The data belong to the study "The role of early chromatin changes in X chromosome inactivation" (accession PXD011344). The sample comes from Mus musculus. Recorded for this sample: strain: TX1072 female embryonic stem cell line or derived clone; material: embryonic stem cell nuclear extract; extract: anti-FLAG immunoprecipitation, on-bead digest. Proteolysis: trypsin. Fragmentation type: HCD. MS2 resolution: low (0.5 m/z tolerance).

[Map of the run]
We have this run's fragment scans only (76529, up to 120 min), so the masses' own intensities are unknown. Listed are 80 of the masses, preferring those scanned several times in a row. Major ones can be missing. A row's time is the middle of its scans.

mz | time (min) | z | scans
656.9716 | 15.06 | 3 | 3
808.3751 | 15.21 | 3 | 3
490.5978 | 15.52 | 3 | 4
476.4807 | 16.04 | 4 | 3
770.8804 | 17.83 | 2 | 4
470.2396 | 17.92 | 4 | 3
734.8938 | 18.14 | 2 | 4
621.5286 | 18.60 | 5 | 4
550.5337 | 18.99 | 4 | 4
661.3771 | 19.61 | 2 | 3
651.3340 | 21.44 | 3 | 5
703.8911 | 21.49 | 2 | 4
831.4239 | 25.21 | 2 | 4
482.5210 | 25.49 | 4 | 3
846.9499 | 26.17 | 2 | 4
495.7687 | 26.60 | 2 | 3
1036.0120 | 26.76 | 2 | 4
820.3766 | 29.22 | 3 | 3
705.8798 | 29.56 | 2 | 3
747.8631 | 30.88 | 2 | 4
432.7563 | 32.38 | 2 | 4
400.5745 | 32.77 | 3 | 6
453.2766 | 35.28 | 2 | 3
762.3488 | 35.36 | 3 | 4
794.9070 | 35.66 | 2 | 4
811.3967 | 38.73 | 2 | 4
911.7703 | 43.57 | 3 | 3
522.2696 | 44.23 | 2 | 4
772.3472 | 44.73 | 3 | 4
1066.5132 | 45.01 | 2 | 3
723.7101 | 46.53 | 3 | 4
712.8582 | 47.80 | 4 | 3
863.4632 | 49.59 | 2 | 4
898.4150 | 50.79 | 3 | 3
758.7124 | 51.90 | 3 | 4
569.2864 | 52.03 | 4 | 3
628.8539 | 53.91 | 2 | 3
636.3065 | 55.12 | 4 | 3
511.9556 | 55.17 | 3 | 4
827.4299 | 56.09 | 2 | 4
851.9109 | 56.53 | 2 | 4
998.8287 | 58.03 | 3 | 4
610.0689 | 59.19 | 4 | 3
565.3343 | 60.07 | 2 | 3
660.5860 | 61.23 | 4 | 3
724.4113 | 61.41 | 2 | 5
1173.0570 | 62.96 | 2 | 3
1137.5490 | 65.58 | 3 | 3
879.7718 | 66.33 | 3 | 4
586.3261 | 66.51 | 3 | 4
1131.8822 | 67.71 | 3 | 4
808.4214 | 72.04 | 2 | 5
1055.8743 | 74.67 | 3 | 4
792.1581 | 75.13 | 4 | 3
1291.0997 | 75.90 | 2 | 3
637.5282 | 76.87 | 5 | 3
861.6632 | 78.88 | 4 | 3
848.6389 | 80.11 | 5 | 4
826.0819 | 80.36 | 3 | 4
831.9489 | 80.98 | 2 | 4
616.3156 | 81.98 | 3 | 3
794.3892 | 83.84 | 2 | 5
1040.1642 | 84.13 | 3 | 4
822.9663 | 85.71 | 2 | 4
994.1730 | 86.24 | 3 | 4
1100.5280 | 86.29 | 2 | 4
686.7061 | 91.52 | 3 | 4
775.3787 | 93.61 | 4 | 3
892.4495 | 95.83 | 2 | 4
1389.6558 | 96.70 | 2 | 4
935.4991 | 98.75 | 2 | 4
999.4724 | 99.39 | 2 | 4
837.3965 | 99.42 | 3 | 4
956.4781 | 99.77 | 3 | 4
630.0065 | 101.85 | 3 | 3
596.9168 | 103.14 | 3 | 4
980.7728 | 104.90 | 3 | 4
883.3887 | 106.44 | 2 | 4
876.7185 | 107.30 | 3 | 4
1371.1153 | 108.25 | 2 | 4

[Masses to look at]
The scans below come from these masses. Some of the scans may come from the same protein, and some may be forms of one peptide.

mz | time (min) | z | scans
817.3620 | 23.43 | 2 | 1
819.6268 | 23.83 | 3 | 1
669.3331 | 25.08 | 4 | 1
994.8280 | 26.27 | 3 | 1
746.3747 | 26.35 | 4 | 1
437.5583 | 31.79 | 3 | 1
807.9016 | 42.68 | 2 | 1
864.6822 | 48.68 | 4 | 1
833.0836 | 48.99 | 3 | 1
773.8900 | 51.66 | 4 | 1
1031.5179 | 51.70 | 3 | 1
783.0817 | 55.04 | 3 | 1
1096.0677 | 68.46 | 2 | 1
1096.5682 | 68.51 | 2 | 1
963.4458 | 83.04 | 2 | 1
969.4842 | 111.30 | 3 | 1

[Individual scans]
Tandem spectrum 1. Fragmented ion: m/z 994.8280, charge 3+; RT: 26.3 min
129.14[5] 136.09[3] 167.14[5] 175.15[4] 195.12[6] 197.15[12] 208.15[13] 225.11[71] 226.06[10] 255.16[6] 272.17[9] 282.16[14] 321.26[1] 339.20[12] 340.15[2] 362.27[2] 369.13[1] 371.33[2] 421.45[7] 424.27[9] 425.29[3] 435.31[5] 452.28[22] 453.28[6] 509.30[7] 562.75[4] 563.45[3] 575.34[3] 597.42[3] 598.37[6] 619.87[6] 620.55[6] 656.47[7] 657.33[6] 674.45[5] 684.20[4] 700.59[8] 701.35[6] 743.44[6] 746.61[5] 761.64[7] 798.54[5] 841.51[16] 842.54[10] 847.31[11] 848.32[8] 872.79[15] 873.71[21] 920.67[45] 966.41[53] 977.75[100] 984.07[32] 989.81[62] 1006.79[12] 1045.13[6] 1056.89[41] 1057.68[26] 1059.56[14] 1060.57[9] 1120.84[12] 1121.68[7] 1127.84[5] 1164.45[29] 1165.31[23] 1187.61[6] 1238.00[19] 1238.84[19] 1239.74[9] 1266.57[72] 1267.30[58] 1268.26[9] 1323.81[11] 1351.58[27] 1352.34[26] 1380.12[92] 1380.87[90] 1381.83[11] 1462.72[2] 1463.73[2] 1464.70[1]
Fragment annotation: 175.15 y1 +R | 272.17 y2 +P | 435.31 y3 +Y | 598.37 y4 +Y | 798.54 y6 +SI | 1059.56 y9 +SSS | 1187.61 y10 +Q | 1462.72 y13 +SST | 1056.89 y19++ | 1120.84 y20++ +K | 1164.45 y21++ +S | 1238.00 y22++ +F | 1266.57 y23++ +G | 1351.58 y25++ +GL | 1380.12 y26++ +G | 225.11 b2 +SH | 282.16 b3 +G | 339.20 b4 +G | 452.28 b5 +L | 509.30 b6 +G | 656.47 b7 +F | 743.44 b8 +S | 562.75 b11++ +KPR | 197.15 a2 | 424.27 a5 | 872.79 y16-H2O++ or y16-NH3++ | 136.09 immonium Y | 453.28 b5 M+1 | 1060.57 y9 M+1 | 1463.73 y13 M+1
Sequence: SHGGLGFSKPRPVAESSTQSSSSIYYPR [99%]

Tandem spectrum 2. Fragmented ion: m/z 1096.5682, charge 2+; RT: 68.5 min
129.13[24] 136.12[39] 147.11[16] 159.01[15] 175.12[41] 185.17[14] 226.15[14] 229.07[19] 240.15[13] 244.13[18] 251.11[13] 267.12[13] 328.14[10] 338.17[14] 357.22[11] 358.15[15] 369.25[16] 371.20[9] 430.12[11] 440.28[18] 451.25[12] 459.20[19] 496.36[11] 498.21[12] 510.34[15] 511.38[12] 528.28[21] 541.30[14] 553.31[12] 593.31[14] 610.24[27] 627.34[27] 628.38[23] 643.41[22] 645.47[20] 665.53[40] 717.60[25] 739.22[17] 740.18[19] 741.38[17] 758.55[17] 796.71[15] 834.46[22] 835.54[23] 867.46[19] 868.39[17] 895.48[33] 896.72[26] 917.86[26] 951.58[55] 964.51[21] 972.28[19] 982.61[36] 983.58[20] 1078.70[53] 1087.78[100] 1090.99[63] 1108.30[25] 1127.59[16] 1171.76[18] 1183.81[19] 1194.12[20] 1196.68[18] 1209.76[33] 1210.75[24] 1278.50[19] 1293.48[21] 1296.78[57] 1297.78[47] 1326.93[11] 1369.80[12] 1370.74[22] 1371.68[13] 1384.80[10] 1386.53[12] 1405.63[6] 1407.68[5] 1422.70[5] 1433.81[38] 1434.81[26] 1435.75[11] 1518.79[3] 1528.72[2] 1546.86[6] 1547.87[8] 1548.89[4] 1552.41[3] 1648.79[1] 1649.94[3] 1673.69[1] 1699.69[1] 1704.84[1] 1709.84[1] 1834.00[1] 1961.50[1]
Fragment annotation: 175.12 y1 +R | 369.25 y3 +GH | 440.28 y4 +A | 553.31 y5 +L | 1209.76 y11 | 1296.78 y12 +S | 1433.81 y13 +H | 717.60 y13++ | 1546.86 y14 +I | 1834.00 y17 +TSV | 229.07 b2 +NN | 358.15 b3 +E | 459.20 b4 +T | 645.47 b6 +SV | 758.55 b7 +I | 895.48 b8 +H | 982.61 b9 +S | 834.46 y8-H2O | 835.54 y8-NH3 | 528.28 b5-H2O | 627.34 b6-H2O | 964.51 b9-H2O | 867.46 a8 | 983.58 b9 M+1 | 1210.75 y11 M+1 | 1297.78 y12 M+1 | 1434.81 y13 M+1
Sequence: NNETSVIHSLPFGELLAGHR as its M+1 isotope [99%]

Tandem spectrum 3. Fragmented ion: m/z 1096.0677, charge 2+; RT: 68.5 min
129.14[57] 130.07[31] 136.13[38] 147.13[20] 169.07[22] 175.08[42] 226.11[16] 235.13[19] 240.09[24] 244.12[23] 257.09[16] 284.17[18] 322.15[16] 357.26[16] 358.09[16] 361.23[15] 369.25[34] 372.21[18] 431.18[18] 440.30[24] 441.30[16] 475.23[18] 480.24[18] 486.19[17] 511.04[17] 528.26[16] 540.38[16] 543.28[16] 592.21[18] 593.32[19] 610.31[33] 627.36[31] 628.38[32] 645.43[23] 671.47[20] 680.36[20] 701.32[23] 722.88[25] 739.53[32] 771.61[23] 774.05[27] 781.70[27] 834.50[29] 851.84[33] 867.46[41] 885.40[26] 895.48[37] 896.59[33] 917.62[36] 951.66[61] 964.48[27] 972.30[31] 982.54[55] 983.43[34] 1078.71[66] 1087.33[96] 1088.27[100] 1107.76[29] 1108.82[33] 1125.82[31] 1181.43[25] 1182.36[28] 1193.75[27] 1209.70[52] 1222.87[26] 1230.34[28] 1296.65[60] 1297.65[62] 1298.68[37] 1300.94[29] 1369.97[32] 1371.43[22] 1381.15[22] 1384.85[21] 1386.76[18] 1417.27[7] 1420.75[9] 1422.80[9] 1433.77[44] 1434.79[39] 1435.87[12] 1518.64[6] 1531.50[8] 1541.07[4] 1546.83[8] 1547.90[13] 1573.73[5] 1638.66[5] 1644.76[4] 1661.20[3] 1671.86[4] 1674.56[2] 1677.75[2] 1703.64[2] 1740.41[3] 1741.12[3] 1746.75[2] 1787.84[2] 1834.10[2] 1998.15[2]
Fragment annotation: 175.08 y1 +R | 369.25 y3 +GH | 440.30 y4 +A | 1209.70 y11 | 1296.65 y12 +S | 1433.77 y13 +H | 1546.83 y14 +I | 774.05 y14++ | 1834.10 y17 +TSV | 917.62 y17++ | 645.43 b6 | 895.48 b8 +IH | 982.54 b9 +S | 1638.66 b15 | 834.50 y8-H2O | 528.26 b5-H2O | 627.36 b6-H2O | 628.38 b6-NH3 | 964.48 b9-H2O | 431.18 a4 | 867.46 a8 or y16++ | 1087.33 prec-H2O++ | 983.43 b9 M+1 | 1434.79 y13 M+1
Sequence: NNETSVIHSLPFGELLAGHR [98%]

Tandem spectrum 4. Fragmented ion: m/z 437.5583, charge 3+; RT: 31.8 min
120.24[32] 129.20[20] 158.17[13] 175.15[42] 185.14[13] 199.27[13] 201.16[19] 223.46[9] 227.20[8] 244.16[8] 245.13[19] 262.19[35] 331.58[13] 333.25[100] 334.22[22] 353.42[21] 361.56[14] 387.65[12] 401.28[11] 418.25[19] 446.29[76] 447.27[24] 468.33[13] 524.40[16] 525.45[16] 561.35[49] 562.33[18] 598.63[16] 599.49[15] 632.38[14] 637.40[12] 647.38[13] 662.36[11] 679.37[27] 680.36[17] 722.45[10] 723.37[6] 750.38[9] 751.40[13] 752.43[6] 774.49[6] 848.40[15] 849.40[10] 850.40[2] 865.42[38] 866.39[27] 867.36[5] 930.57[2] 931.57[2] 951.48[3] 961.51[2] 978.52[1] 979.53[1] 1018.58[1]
Fragment annotation: 175.15 y1 +R | 333.25 y3 +AS | 446.29 y4 +L | 561.35 y5 +D | 632.38 y6 +A | 418.25 b4 | 679.37 b6 +FN | 750.38 b7 +A | 865.42 b8 +D | 978.52 b9 +L | 158.17 y1-NH3 | 401.28 b4-NH3 | 662.36 b6-NH3 | 848.40 b8-NH3 | 244.16 b3-H2O or y2-H2O | 245.13 y2-NH3 or b3-NH3 | 262.19 y2 or b3 | 525.45 y9++ or b10++ | 120.24 immonium F | 562.33 y5 M+1 | 849.40 b8-NH3 M+1 | 866.39 b8 M+1
Sequence: GGFRFNADLASR [99%]

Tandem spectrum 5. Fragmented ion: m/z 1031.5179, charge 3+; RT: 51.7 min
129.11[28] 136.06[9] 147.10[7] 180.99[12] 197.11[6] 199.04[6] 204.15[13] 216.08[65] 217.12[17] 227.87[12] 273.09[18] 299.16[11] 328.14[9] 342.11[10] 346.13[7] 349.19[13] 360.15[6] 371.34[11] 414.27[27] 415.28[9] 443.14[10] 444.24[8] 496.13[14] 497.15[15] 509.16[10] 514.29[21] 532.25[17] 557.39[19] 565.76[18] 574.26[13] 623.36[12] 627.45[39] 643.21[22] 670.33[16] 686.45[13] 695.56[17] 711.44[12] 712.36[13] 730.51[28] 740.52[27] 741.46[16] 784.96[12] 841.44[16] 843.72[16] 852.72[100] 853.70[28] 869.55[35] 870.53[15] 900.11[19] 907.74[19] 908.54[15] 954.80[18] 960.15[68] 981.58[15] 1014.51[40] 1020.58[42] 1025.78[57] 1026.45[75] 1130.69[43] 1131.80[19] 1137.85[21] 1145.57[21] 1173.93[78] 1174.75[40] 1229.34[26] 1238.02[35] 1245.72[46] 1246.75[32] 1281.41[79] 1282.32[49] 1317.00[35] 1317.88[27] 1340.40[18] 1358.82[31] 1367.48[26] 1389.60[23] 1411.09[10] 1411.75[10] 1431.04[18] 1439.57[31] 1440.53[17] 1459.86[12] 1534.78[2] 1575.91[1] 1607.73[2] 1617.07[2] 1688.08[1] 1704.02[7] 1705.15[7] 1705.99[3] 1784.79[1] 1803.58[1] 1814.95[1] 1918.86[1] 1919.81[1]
Fragment annotation: 147.10 y1 +K | 204.15 y2 +G | 414.27 y4 +PL | 627.45 y6 +GR | 740.52 y7 +I | 869.55 y8 +E | 1130.69 y10 +NF | 1245.72 y11 +D | 623.36 y11++ | 1358.82 y12 +I | 1459.86 y13 +T | 730.51 y13++ | 1704.02 y15 +PF | 852.72 y15++ | 1145.57 y20++ | 1173.93 y21++ +G | 1238.02 y22++ +Q | 1281.41 y23++ +S | 1317.00 y24++ +A | 1367.48 y25++ +T | 1411.09 y26++ +S | 1439.57 y27++ +G | 960.15 y27+++ | 216.08 b2 +SQ | 273.09 b3 +G | 360.15 b4 +S | 532.25 b6 +TA | 1389.60 b14 | 695.56 b14++ | 1340.40 b25++ | 129.11 y1-H2O | 299.16 y3-H2O | 843.72 y15-H2O++ | 907.74 y16-H2O++ | 199.04 b2-NH3 | 342.11 b4-H2O | 443.14 b5-H2O | 514.29 b6-H2O | 1025.78 prec-H2O+++ | 415.28 y4 M+1 | 741.46 y7 M+1 | 870.53 y8 M+1 | 1131.80 y10 M+1 | 1246.75 y11 M+1 | 1705.15 y15 M+1
Sequence: SQGSTASQGSQNKQPFTIDNFEIGRPLGK [99%]

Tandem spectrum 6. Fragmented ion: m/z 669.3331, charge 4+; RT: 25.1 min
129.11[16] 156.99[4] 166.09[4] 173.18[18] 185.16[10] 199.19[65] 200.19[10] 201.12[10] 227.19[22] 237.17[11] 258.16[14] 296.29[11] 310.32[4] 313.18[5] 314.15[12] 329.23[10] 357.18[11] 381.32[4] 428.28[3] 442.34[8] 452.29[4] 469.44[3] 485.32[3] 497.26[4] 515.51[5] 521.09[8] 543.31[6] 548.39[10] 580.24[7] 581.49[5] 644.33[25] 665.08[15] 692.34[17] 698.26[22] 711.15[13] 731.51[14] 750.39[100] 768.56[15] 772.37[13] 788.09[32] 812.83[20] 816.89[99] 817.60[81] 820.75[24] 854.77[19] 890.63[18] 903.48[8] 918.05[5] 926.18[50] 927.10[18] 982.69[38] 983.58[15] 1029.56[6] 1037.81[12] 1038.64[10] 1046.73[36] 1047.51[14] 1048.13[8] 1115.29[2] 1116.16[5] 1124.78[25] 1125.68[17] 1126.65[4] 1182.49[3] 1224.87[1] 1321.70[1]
Fragment annotation: 543.31 y5 | 772.37 y7 +TQ | 903.48 y8 +M | 452.29 y8++ | 711.15 y12++ | 768.56 y13++ +D | 890.63 y15++ +ED | 926.18 y16++ +A | 982.69 y17++ +L | 1046.73 y18++ +Q | 698.26 y18+++ | 1124.78 y20++ +GV | 750.39 y20+++ | 788.09 y21+++ +L | 816.89 y22+++ +S | 854.77 y23+++ +L | 227.19 b2 +LL | 314.15 b3 +S | 156.99 y1-H2O | 296.29 b3-H2O | 199.19 a2 | 665.08 prec-H2O++++
Sequence: LLSLGVQLAEDDRHSHMTQGHSSR [99%]

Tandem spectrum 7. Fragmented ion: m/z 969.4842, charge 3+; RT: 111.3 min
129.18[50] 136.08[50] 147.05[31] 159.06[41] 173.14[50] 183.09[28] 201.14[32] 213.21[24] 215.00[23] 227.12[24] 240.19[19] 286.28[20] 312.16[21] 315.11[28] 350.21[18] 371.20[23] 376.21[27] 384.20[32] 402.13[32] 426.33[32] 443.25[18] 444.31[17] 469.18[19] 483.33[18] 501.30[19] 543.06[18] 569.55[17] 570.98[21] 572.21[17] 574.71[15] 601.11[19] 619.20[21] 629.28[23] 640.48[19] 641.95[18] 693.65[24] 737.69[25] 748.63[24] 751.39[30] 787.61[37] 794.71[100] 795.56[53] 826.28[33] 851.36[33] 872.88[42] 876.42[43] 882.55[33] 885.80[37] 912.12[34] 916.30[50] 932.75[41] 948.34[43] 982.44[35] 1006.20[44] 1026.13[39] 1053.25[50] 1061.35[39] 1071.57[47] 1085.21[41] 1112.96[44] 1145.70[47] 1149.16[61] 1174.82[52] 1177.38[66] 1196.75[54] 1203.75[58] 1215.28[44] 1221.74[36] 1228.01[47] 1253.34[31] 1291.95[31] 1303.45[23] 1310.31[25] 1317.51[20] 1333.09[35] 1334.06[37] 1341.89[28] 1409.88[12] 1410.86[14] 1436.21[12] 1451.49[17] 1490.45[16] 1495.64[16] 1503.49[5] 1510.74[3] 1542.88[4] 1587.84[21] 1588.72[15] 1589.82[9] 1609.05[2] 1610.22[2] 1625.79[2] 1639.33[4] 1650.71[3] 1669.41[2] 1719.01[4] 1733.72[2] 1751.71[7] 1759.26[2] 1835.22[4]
Fragment annotation: 147.05 y1 +K | 1490.45 y13 | 1587.84 y14 +P | 794.71 y14++ | 932.75 y16++ +LY | 982.44 y17++ +V | 1061.35 y19++ +AS | 1203.75 y22++ +DGL | 1253.34 y23++ +V | 201.14 b2 +SI | 315.11 b3 +N | 402.13 b4 +S | 501.30 b5 +V | 737.69 b15++ | 129.18 y1-H2O | 1733.72 y15-NH3 | 183.09 b2-H2O | 384.20 b4-H2O | 483.33 b5-H2O | 173.14 a2 | 136.08 immonium Y | 1588.72 y14 M+1
Sequence: SINSVDGLASVLYPGCDTLDKVFMYAK [99%]

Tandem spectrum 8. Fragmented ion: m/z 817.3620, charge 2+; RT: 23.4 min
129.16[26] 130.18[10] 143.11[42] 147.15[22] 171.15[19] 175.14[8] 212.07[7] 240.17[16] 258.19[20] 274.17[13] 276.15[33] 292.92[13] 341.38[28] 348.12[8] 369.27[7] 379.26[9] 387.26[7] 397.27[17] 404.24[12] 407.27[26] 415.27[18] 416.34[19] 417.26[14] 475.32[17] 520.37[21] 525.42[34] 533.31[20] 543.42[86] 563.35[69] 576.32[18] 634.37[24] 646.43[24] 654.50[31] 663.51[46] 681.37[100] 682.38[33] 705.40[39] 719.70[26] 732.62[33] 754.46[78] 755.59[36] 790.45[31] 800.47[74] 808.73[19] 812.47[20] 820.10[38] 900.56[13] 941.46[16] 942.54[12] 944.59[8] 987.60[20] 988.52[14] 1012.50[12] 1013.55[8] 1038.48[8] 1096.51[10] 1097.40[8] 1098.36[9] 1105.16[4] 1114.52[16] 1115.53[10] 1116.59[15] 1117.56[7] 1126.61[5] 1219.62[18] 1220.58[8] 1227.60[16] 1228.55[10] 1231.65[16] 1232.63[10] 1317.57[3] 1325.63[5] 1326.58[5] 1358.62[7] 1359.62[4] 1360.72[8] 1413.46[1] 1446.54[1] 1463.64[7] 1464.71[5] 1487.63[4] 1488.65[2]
Fragment annotation: 147.15 y1 +K | 276.15 y2 +E | 407.27 y3 +M | 520.37 y4 +I | 900.56 y8 | 987.60 y9 +S | 1116.59 y10 +E | 1231.65 y11 +D | 1360.72 y12 +E | 1463.64 y13 +C | 732.62 y13++ | 171.15 b2 +GI | 274.17 b3 +C | 1114.52 b11 | 1227.60 b12 +I | 1358.62 b13 +M | 1487.63 b14 +E | 129.16 y1-H2O | 258.19 y2-H2O | 1446.54 y13-NH3 | 1096.51 b11-H2O | 143.11 a2 | 808.73 prec-H2O++ | 988.52 y9 M+1 | 1097.40 b11-H2O M+1 | 1115.53 b11 M+1 | 1117.56 y10 M+1 | 1228.55 b12 M+1 | 1232.63 y11 M+1 | 1359.62 b13 M+1 | 1464.71 y13 M+1 | 1488.65 b14 M+1
Sequence: GICEDESSHGVIMEK [99%]

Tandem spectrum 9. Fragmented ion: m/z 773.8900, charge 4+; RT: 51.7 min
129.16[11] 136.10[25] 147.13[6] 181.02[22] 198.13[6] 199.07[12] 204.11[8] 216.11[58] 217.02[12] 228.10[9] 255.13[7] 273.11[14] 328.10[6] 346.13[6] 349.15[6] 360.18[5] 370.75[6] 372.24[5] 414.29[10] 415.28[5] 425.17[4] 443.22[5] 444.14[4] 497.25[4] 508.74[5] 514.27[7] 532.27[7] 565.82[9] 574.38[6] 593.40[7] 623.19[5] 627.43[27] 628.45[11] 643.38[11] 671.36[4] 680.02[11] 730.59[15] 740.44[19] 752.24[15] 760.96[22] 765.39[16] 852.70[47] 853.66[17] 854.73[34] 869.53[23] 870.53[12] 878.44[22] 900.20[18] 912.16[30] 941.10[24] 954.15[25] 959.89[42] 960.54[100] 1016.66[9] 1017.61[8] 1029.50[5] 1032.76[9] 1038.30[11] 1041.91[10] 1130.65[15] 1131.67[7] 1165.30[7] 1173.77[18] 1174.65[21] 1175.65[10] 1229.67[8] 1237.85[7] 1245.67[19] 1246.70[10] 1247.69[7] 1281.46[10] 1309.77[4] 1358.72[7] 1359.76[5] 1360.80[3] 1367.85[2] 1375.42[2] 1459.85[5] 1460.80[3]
Same neutral mass as scan 5, at another charge and at about the same time. The peaks in common include that scan's y12, y13, y13++, y15++, y21++, y22++, y23++ and y27+++.
Fragment annotation: 147.13 y1 +K | 204.11 y2 +G | 414.29 y4 +PL | 627.43 y6 +GR | 740.44 y7 +I | 370.75 y7++ | 869.53 y8 +E | 1016.66 y9 +F | 508.74 y9++ | 1130.65 y10 +N | 565.82 y10++ | 1245.67 y11 +D | 1358.72 y12 +I | 680.02 y12++ | 1459.85 y13 +T | 730.59 y13++ | 852.70 y15++ +PF | 1173.77 y21++ | 1237.85 y22++ +Q | 1281.46 y23++ +S | 854.73 y23+++ | 878.44 y24+++ +A | 912.16 y25+++ +T | 941.10 y26+++ +S | 959.89 y27+++ +G | 216.11 b2 +SQ | 273.11 b3 +G | 360.18 b4 +S | 532.27 b6 +TA | 129.16 y1-H2O | 198.13 b2-H2O | 199.07 b2-NH3 | 255.13 b3-H2O | 443.22 b5-H2O | 514.27 b6-H2O | 628.45 y6 M+1 | 870.53 y8 M+1 | 1131.67 y10 M+1 | 1246.70 y11 M+1 | 1359.76 y12 M+1 | 1460.80 y13 M+1
Sequence: SQGSTASQGSQNKQPFTIDNFEIGRPLGK [99%]

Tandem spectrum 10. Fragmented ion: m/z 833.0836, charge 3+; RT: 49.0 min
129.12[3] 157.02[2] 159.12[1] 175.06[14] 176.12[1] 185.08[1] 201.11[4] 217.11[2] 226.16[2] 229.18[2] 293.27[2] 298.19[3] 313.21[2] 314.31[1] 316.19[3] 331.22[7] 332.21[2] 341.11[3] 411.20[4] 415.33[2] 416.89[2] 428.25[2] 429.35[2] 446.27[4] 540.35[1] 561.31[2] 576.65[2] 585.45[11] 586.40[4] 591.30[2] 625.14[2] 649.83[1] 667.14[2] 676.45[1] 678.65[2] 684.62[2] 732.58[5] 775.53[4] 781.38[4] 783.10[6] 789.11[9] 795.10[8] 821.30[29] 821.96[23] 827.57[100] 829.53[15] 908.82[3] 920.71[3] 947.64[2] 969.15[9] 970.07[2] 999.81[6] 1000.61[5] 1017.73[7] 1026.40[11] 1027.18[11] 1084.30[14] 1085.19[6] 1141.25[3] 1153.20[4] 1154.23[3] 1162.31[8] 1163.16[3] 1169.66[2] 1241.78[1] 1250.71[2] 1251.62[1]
Fragment annotation: 175.06 y1 +R | 331.22 y2 +R | 446.27 y3 +D | 229.18 b2 +DL | 316.19 b3 +S | 969.15 b17++ | 1084.30 b19++ +DD | 1162.31 b20++ +R | 298.19 b3-H2O | 411.20 b4-H2O | 1153.20 b20-H2O++ | 201.11 a2 | 789.11 y20-H2O+++ or y20-NH3+++ | 1026.40 b18++ or y17-H2O++
Sequence: DLSLPVMSRPHFGLDRDDDRR [99%]

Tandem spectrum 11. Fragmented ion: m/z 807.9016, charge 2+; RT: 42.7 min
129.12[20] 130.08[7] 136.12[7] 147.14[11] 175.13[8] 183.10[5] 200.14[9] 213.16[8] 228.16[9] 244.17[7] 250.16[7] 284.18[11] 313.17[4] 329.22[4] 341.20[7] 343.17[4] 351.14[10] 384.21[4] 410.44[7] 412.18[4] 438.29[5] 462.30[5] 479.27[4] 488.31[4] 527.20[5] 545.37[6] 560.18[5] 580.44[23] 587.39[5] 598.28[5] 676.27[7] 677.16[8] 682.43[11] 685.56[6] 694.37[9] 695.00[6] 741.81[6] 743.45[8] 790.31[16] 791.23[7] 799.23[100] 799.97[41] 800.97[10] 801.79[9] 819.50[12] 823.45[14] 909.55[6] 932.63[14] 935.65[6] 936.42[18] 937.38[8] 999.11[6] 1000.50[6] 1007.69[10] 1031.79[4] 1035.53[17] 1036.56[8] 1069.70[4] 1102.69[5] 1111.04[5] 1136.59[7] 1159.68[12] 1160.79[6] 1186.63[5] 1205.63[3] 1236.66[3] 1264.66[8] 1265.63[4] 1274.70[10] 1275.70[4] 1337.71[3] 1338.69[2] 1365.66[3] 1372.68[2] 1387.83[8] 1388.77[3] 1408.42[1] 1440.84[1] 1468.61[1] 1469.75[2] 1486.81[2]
Fragment annotation: 147.14 y1 +K | 250.16 y2 +C | 351.14 y3 +T | 479.27 y4 +Q | 580.44 y5 +T | 676.27 b5 | 823.45 b6 +F | 936.42 b7 +I | 1035.53 b8 +V | 1136.59 b9 +T | 1264.66 b10 +Q | 1365.66 b11 +T | 1468.61 b12 +C | 462.30 y4-NH3 | 1236.66 a10 | 1337.71 a11 | 129.12 a1 or y1-H2O | 799.23 prec-H2O++ | 937.38 b7 M+1 | 1036.56 b8 M+1 | 1265.63 b10 M+1
Sequence: RENEFFIVTQTCK [99%]

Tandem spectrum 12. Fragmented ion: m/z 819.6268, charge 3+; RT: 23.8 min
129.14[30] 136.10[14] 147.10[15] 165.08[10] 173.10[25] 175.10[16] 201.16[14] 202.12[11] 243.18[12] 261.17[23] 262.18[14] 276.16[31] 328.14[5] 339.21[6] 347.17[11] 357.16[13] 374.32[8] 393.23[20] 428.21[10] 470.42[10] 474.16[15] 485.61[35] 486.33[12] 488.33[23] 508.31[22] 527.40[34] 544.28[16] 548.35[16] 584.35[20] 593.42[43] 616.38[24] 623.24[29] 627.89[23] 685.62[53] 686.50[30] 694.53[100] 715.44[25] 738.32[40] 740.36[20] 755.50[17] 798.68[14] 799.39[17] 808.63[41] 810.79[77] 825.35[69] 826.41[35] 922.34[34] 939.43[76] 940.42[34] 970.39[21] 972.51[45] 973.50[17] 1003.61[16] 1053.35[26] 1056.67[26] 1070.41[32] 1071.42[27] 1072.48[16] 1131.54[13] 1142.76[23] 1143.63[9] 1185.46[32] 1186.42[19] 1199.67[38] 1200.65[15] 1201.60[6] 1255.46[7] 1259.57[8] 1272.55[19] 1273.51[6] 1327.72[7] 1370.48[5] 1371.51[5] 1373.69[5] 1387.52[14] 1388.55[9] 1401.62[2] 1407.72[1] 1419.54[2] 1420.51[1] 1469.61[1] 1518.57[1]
Fragment annotation: 175.10 y1 +R | 262.18 y2 +S | 393.23 y3 +M | 508.31 y4 +D | 623.24 y5 +D | 738.32 y6 +D | 825.35 y7 +S | 939.43 y8 +N | 470.42 y8++ | 1070.41 y9 +M | 1142.76 y19++ | 474.16 b3 +(ac)-MYH | 740.36 b5 +HE | 428.21 b6++ +D | 970.39 b7 +D | 485.61 b7++ | 1387.52 b11 | 694.53 b11++ | 1518.57 b12 +M | 922.34 y8-NH3 | 1370.48 b11-NH3 | 584.35 y10-H2O++ or b9-H2O++ | 593.42 y10++ or b9++ | 627.89 b10-H2O++ or y11-H2O++ | 1053.35 y9-NH3 or b8-H2O | 1185.46 y10 or b9 | 1272.55 y11 or b10 | 136.10 immonium Y | 826.41 y7 M+1 | 940.42 y8 M+1 | 1371.51 b11-NH3 M+1 | 1388.55 b11 M+1
Sequence: (ac)-MYHHEDDTNSDMNSDDDMSR [99%]

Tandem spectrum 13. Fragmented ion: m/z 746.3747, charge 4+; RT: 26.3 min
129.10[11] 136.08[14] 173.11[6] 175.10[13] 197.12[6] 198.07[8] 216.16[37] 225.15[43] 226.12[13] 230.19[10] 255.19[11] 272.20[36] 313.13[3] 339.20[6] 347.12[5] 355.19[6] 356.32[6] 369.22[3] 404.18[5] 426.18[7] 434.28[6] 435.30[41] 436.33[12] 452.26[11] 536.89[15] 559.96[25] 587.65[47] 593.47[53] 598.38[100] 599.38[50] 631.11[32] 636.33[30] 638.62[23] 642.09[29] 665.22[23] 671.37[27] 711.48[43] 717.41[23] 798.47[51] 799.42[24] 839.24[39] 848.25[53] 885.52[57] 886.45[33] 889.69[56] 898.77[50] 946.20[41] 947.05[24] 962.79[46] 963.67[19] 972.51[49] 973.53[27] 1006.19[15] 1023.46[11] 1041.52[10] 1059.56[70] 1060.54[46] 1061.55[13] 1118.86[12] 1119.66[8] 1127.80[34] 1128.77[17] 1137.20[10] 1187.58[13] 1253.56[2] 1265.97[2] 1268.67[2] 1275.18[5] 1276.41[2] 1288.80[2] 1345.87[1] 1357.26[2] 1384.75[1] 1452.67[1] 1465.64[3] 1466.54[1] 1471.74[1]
Same neutral mass as scan 1, in a different charge state and at about the same time. Recurring here: scan 1's b5, y1, y2, y3, y4, y6, y9 and y10.
Fragment annotation: 175.10 y1 +R | 272.20 y2 +P | 435.30 y3 +Y | 598.38 y4 +Y | 711.48 y5 +I | 798.47 y6 +S | 885.52 y7 +S | 972.51 y8 +S | 1059.56 y9 +S | 1187.58 y10 +Q | 225.15 b2 +SH | 339.20 b4 +GG | 452.26 b5 +L | 536.89 b16+++ | 848.25 b17++ +S | 898.77 b18++ +T | 962.79 b19++ +Q | 642.09 b19+++ | 1006.19 b20++ +S | 671.37 b20+++ | 1041.52 y9-H2O | 434.28 b5-H2O | 889.69 b18-H2O++ | 1127.80 b23-H2O++ | 197.12 a2 | 255.19 y2-NH3 or b6++ | 136.08 immonium Y | 599.38 y4 M+1 | 799.42 y6 M+1 | 886.45 y7 M+1 | 973.53 y8 M+1 | 1060.54 y9 M+1
Sequence: SHGGLGFSKPRPVAESSTQSSSSIYYPR [99%]

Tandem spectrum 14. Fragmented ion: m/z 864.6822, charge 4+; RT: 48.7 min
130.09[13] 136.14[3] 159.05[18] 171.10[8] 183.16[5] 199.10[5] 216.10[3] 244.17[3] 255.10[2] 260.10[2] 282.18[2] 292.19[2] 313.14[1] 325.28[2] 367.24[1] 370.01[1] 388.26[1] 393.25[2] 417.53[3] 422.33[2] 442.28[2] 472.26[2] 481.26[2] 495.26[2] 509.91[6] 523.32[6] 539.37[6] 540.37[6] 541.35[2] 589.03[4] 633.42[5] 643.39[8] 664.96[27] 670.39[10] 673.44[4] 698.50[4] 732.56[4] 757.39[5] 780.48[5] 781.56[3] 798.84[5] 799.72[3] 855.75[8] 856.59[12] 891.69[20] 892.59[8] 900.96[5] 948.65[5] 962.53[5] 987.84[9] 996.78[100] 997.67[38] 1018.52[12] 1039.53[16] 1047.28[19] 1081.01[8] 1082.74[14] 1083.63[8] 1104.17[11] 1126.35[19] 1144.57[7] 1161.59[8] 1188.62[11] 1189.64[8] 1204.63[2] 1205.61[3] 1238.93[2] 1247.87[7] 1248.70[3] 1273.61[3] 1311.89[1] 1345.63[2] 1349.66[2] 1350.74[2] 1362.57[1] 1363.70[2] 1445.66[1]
Fragment annotation: no assignments
Sequence: none found

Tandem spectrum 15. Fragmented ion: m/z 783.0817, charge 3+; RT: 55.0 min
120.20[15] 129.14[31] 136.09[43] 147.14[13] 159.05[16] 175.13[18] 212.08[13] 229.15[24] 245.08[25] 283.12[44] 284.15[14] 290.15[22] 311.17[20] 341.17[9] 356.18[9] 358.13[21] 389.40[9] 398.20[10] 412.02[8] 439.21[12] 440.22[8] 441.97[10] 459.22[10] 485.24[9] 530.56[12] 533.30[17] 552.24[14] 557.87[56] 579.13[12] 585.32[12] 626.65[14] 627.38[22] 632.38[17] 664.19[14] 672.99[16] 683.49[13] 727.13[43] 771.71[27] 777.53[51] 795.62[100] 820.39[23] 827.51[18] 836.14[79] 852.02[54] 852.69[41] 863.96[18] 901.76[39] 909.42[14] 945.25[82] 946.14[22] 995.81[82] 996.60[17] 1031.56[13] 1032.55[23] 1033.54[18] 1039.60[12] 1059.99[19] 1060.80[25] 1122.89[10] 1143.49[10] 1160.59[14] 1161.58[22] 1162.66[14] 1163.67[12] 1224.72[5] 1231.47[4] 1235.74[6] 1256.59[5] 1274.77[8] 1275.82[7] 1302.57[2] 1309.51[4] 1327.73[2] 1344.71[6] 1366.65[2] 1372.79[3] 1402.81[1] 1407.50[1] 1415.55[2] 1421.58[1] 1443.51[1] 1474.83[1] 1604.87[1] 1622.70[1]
Compared with scan 3, the neutral mass is about 156.10 Da heavier. The peaks in common include scan 3's y1. Moved by the same mass, divided by the ion's charge: scan 3's y14++ to 852.02 (y15++ here), y17++ to 995.81 (y18++ here).
Fragment annotation: 175.13 y1 +R | 412.02 y7++ | 626.65 y11++ | 683.49 y12++ +L | 727.13 y13++ +S | 485.24 y13+++ | 795.62 y14++ +H | 852.02 y15++ +I | 901.76 y16++ +V | 945.25 y17++ +S | 995.81 y18++ +T | 664.19 y18+++ | 1059.99 y19++ +E | 229.15 b2 +NN | 358.13 b3 +E | 459.22 b4 +T | 820.39 b15++ | 1235.74 y11-NH3 | 212.08 b2-NH3 | 341.17 b3-NH3 | 120.20 immonium F
Sequence: NNETSVIHSLPFGELLAGHRR [99%]

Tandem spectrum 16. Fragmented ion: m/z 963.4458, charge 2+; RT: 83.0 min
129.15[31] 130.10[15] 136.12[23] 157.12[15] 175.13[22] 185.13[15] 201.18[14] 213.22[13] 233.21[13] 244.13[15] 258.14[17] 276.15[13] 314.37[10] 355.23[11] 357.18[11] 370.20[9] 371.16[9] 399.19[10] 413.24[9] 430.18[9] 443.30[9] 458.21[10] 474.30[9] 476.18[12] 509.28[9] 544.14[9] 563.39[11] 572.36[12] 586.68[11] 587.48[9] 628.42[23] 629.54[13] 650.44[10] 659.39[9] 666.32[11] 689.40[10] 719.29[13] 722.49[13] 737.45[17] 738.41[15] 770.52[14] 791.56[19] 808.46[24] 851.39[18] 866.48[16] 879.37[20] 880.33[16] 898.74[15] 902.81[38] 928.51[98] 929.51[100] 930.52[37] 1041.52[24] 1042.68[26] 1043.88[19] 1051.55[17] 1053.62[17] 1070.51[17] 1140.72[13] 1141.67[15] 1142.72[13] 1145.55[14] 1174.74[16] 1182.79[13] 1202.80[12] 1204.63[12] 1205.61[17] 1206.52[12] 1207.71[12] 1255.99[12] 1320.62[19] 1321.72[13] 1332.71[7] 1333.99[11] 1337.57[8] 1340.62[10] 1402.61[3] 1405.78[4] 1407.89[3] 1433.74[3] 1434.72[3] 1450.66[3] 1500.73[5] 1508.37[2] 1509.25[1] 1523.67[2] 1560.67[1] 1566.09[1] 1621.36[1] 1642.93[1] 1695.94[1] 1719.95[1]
Fragment annotation: 175.13 y1 +R | 474.30 y4 +IEG | 928.51 y8 | 1041.52 y9 +L | 1204.63 y10 +Y | 233.21 b2 +TM | 722.49 b7 | 157.12 y1-H2O | 476.18 b5-H2O | 136.12 immonium Y
Sequence: TMCGTLDYLPPEMIEGR [95%]

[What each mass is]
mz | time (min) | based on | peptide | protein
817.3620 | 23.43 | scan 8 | GICEDESSHGVIMEK | Peg3
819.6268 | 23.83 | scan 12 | (ac)-MYHHEDDTNSDMNSDDDMSR | Peg3
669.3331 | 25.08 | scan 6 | LLSLGVQLAEDDRHSHMTQGHSSR | Peg3
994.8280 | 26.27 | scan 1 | SHGGLGFSKPRPVAESSTQSSSSIYYPR | Peg3
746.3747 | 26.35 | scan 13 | SHGGLGFSKPRPVAESSTQSSSSIYYPR | Peg3
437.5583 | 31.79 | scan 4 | GGFRFNADLASR | Peg3
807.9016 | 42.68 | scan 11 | RENEFFIVTQTCK | Kng1
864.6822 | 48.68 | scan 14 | not assigned | -
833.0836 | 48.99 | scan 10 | DLSLPVMSRPHFGLDRDDDRR | Peg3
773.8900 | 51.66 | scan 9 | SQGSTASQGSQNKQPFTIDNFEIGRPLGK | Aurkb
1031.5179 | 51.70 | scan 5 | SQGSTASQGSQNKQPFTIDNFEIGRPLGK | Aurkb
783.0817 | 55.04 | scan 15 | NNETSVIHSLPFGELLAGHRR | Peg3
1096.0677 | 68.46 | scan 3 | NNETSVIHSLPFGELLAGHR | Peg3
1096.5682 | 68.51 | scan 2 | NNETSVIHSLPFGELLAGHR as its M+1 isotope | Peg3
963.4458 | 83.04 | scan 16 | TMCGTLDYLPPEMIEGR | Aurkb (or a close relative)
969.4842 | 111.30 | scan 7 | SINSVDGLASVLYPGCDTLDKVFMYAK | Acsl3

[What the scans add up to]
- Scans 1, 2, 3, 4, 6, 8, 10, 12, 13 and 15: 8 peptides of Paternally-expressed gene 3 protein (Peg3, Q3URU2). These scans cover residues 1-20, 69-89, 129-152, 179-193, 249-260, 676-703 and 826-846 of its 1571 residues.
- Scans 5, 9 and 16: 2 peptides of Aurora kinase B (Aurkb, O70126). These scans cover residues 62-90 and 237-253 of its 345 residues. 1 of the peptides could also come from a close relative.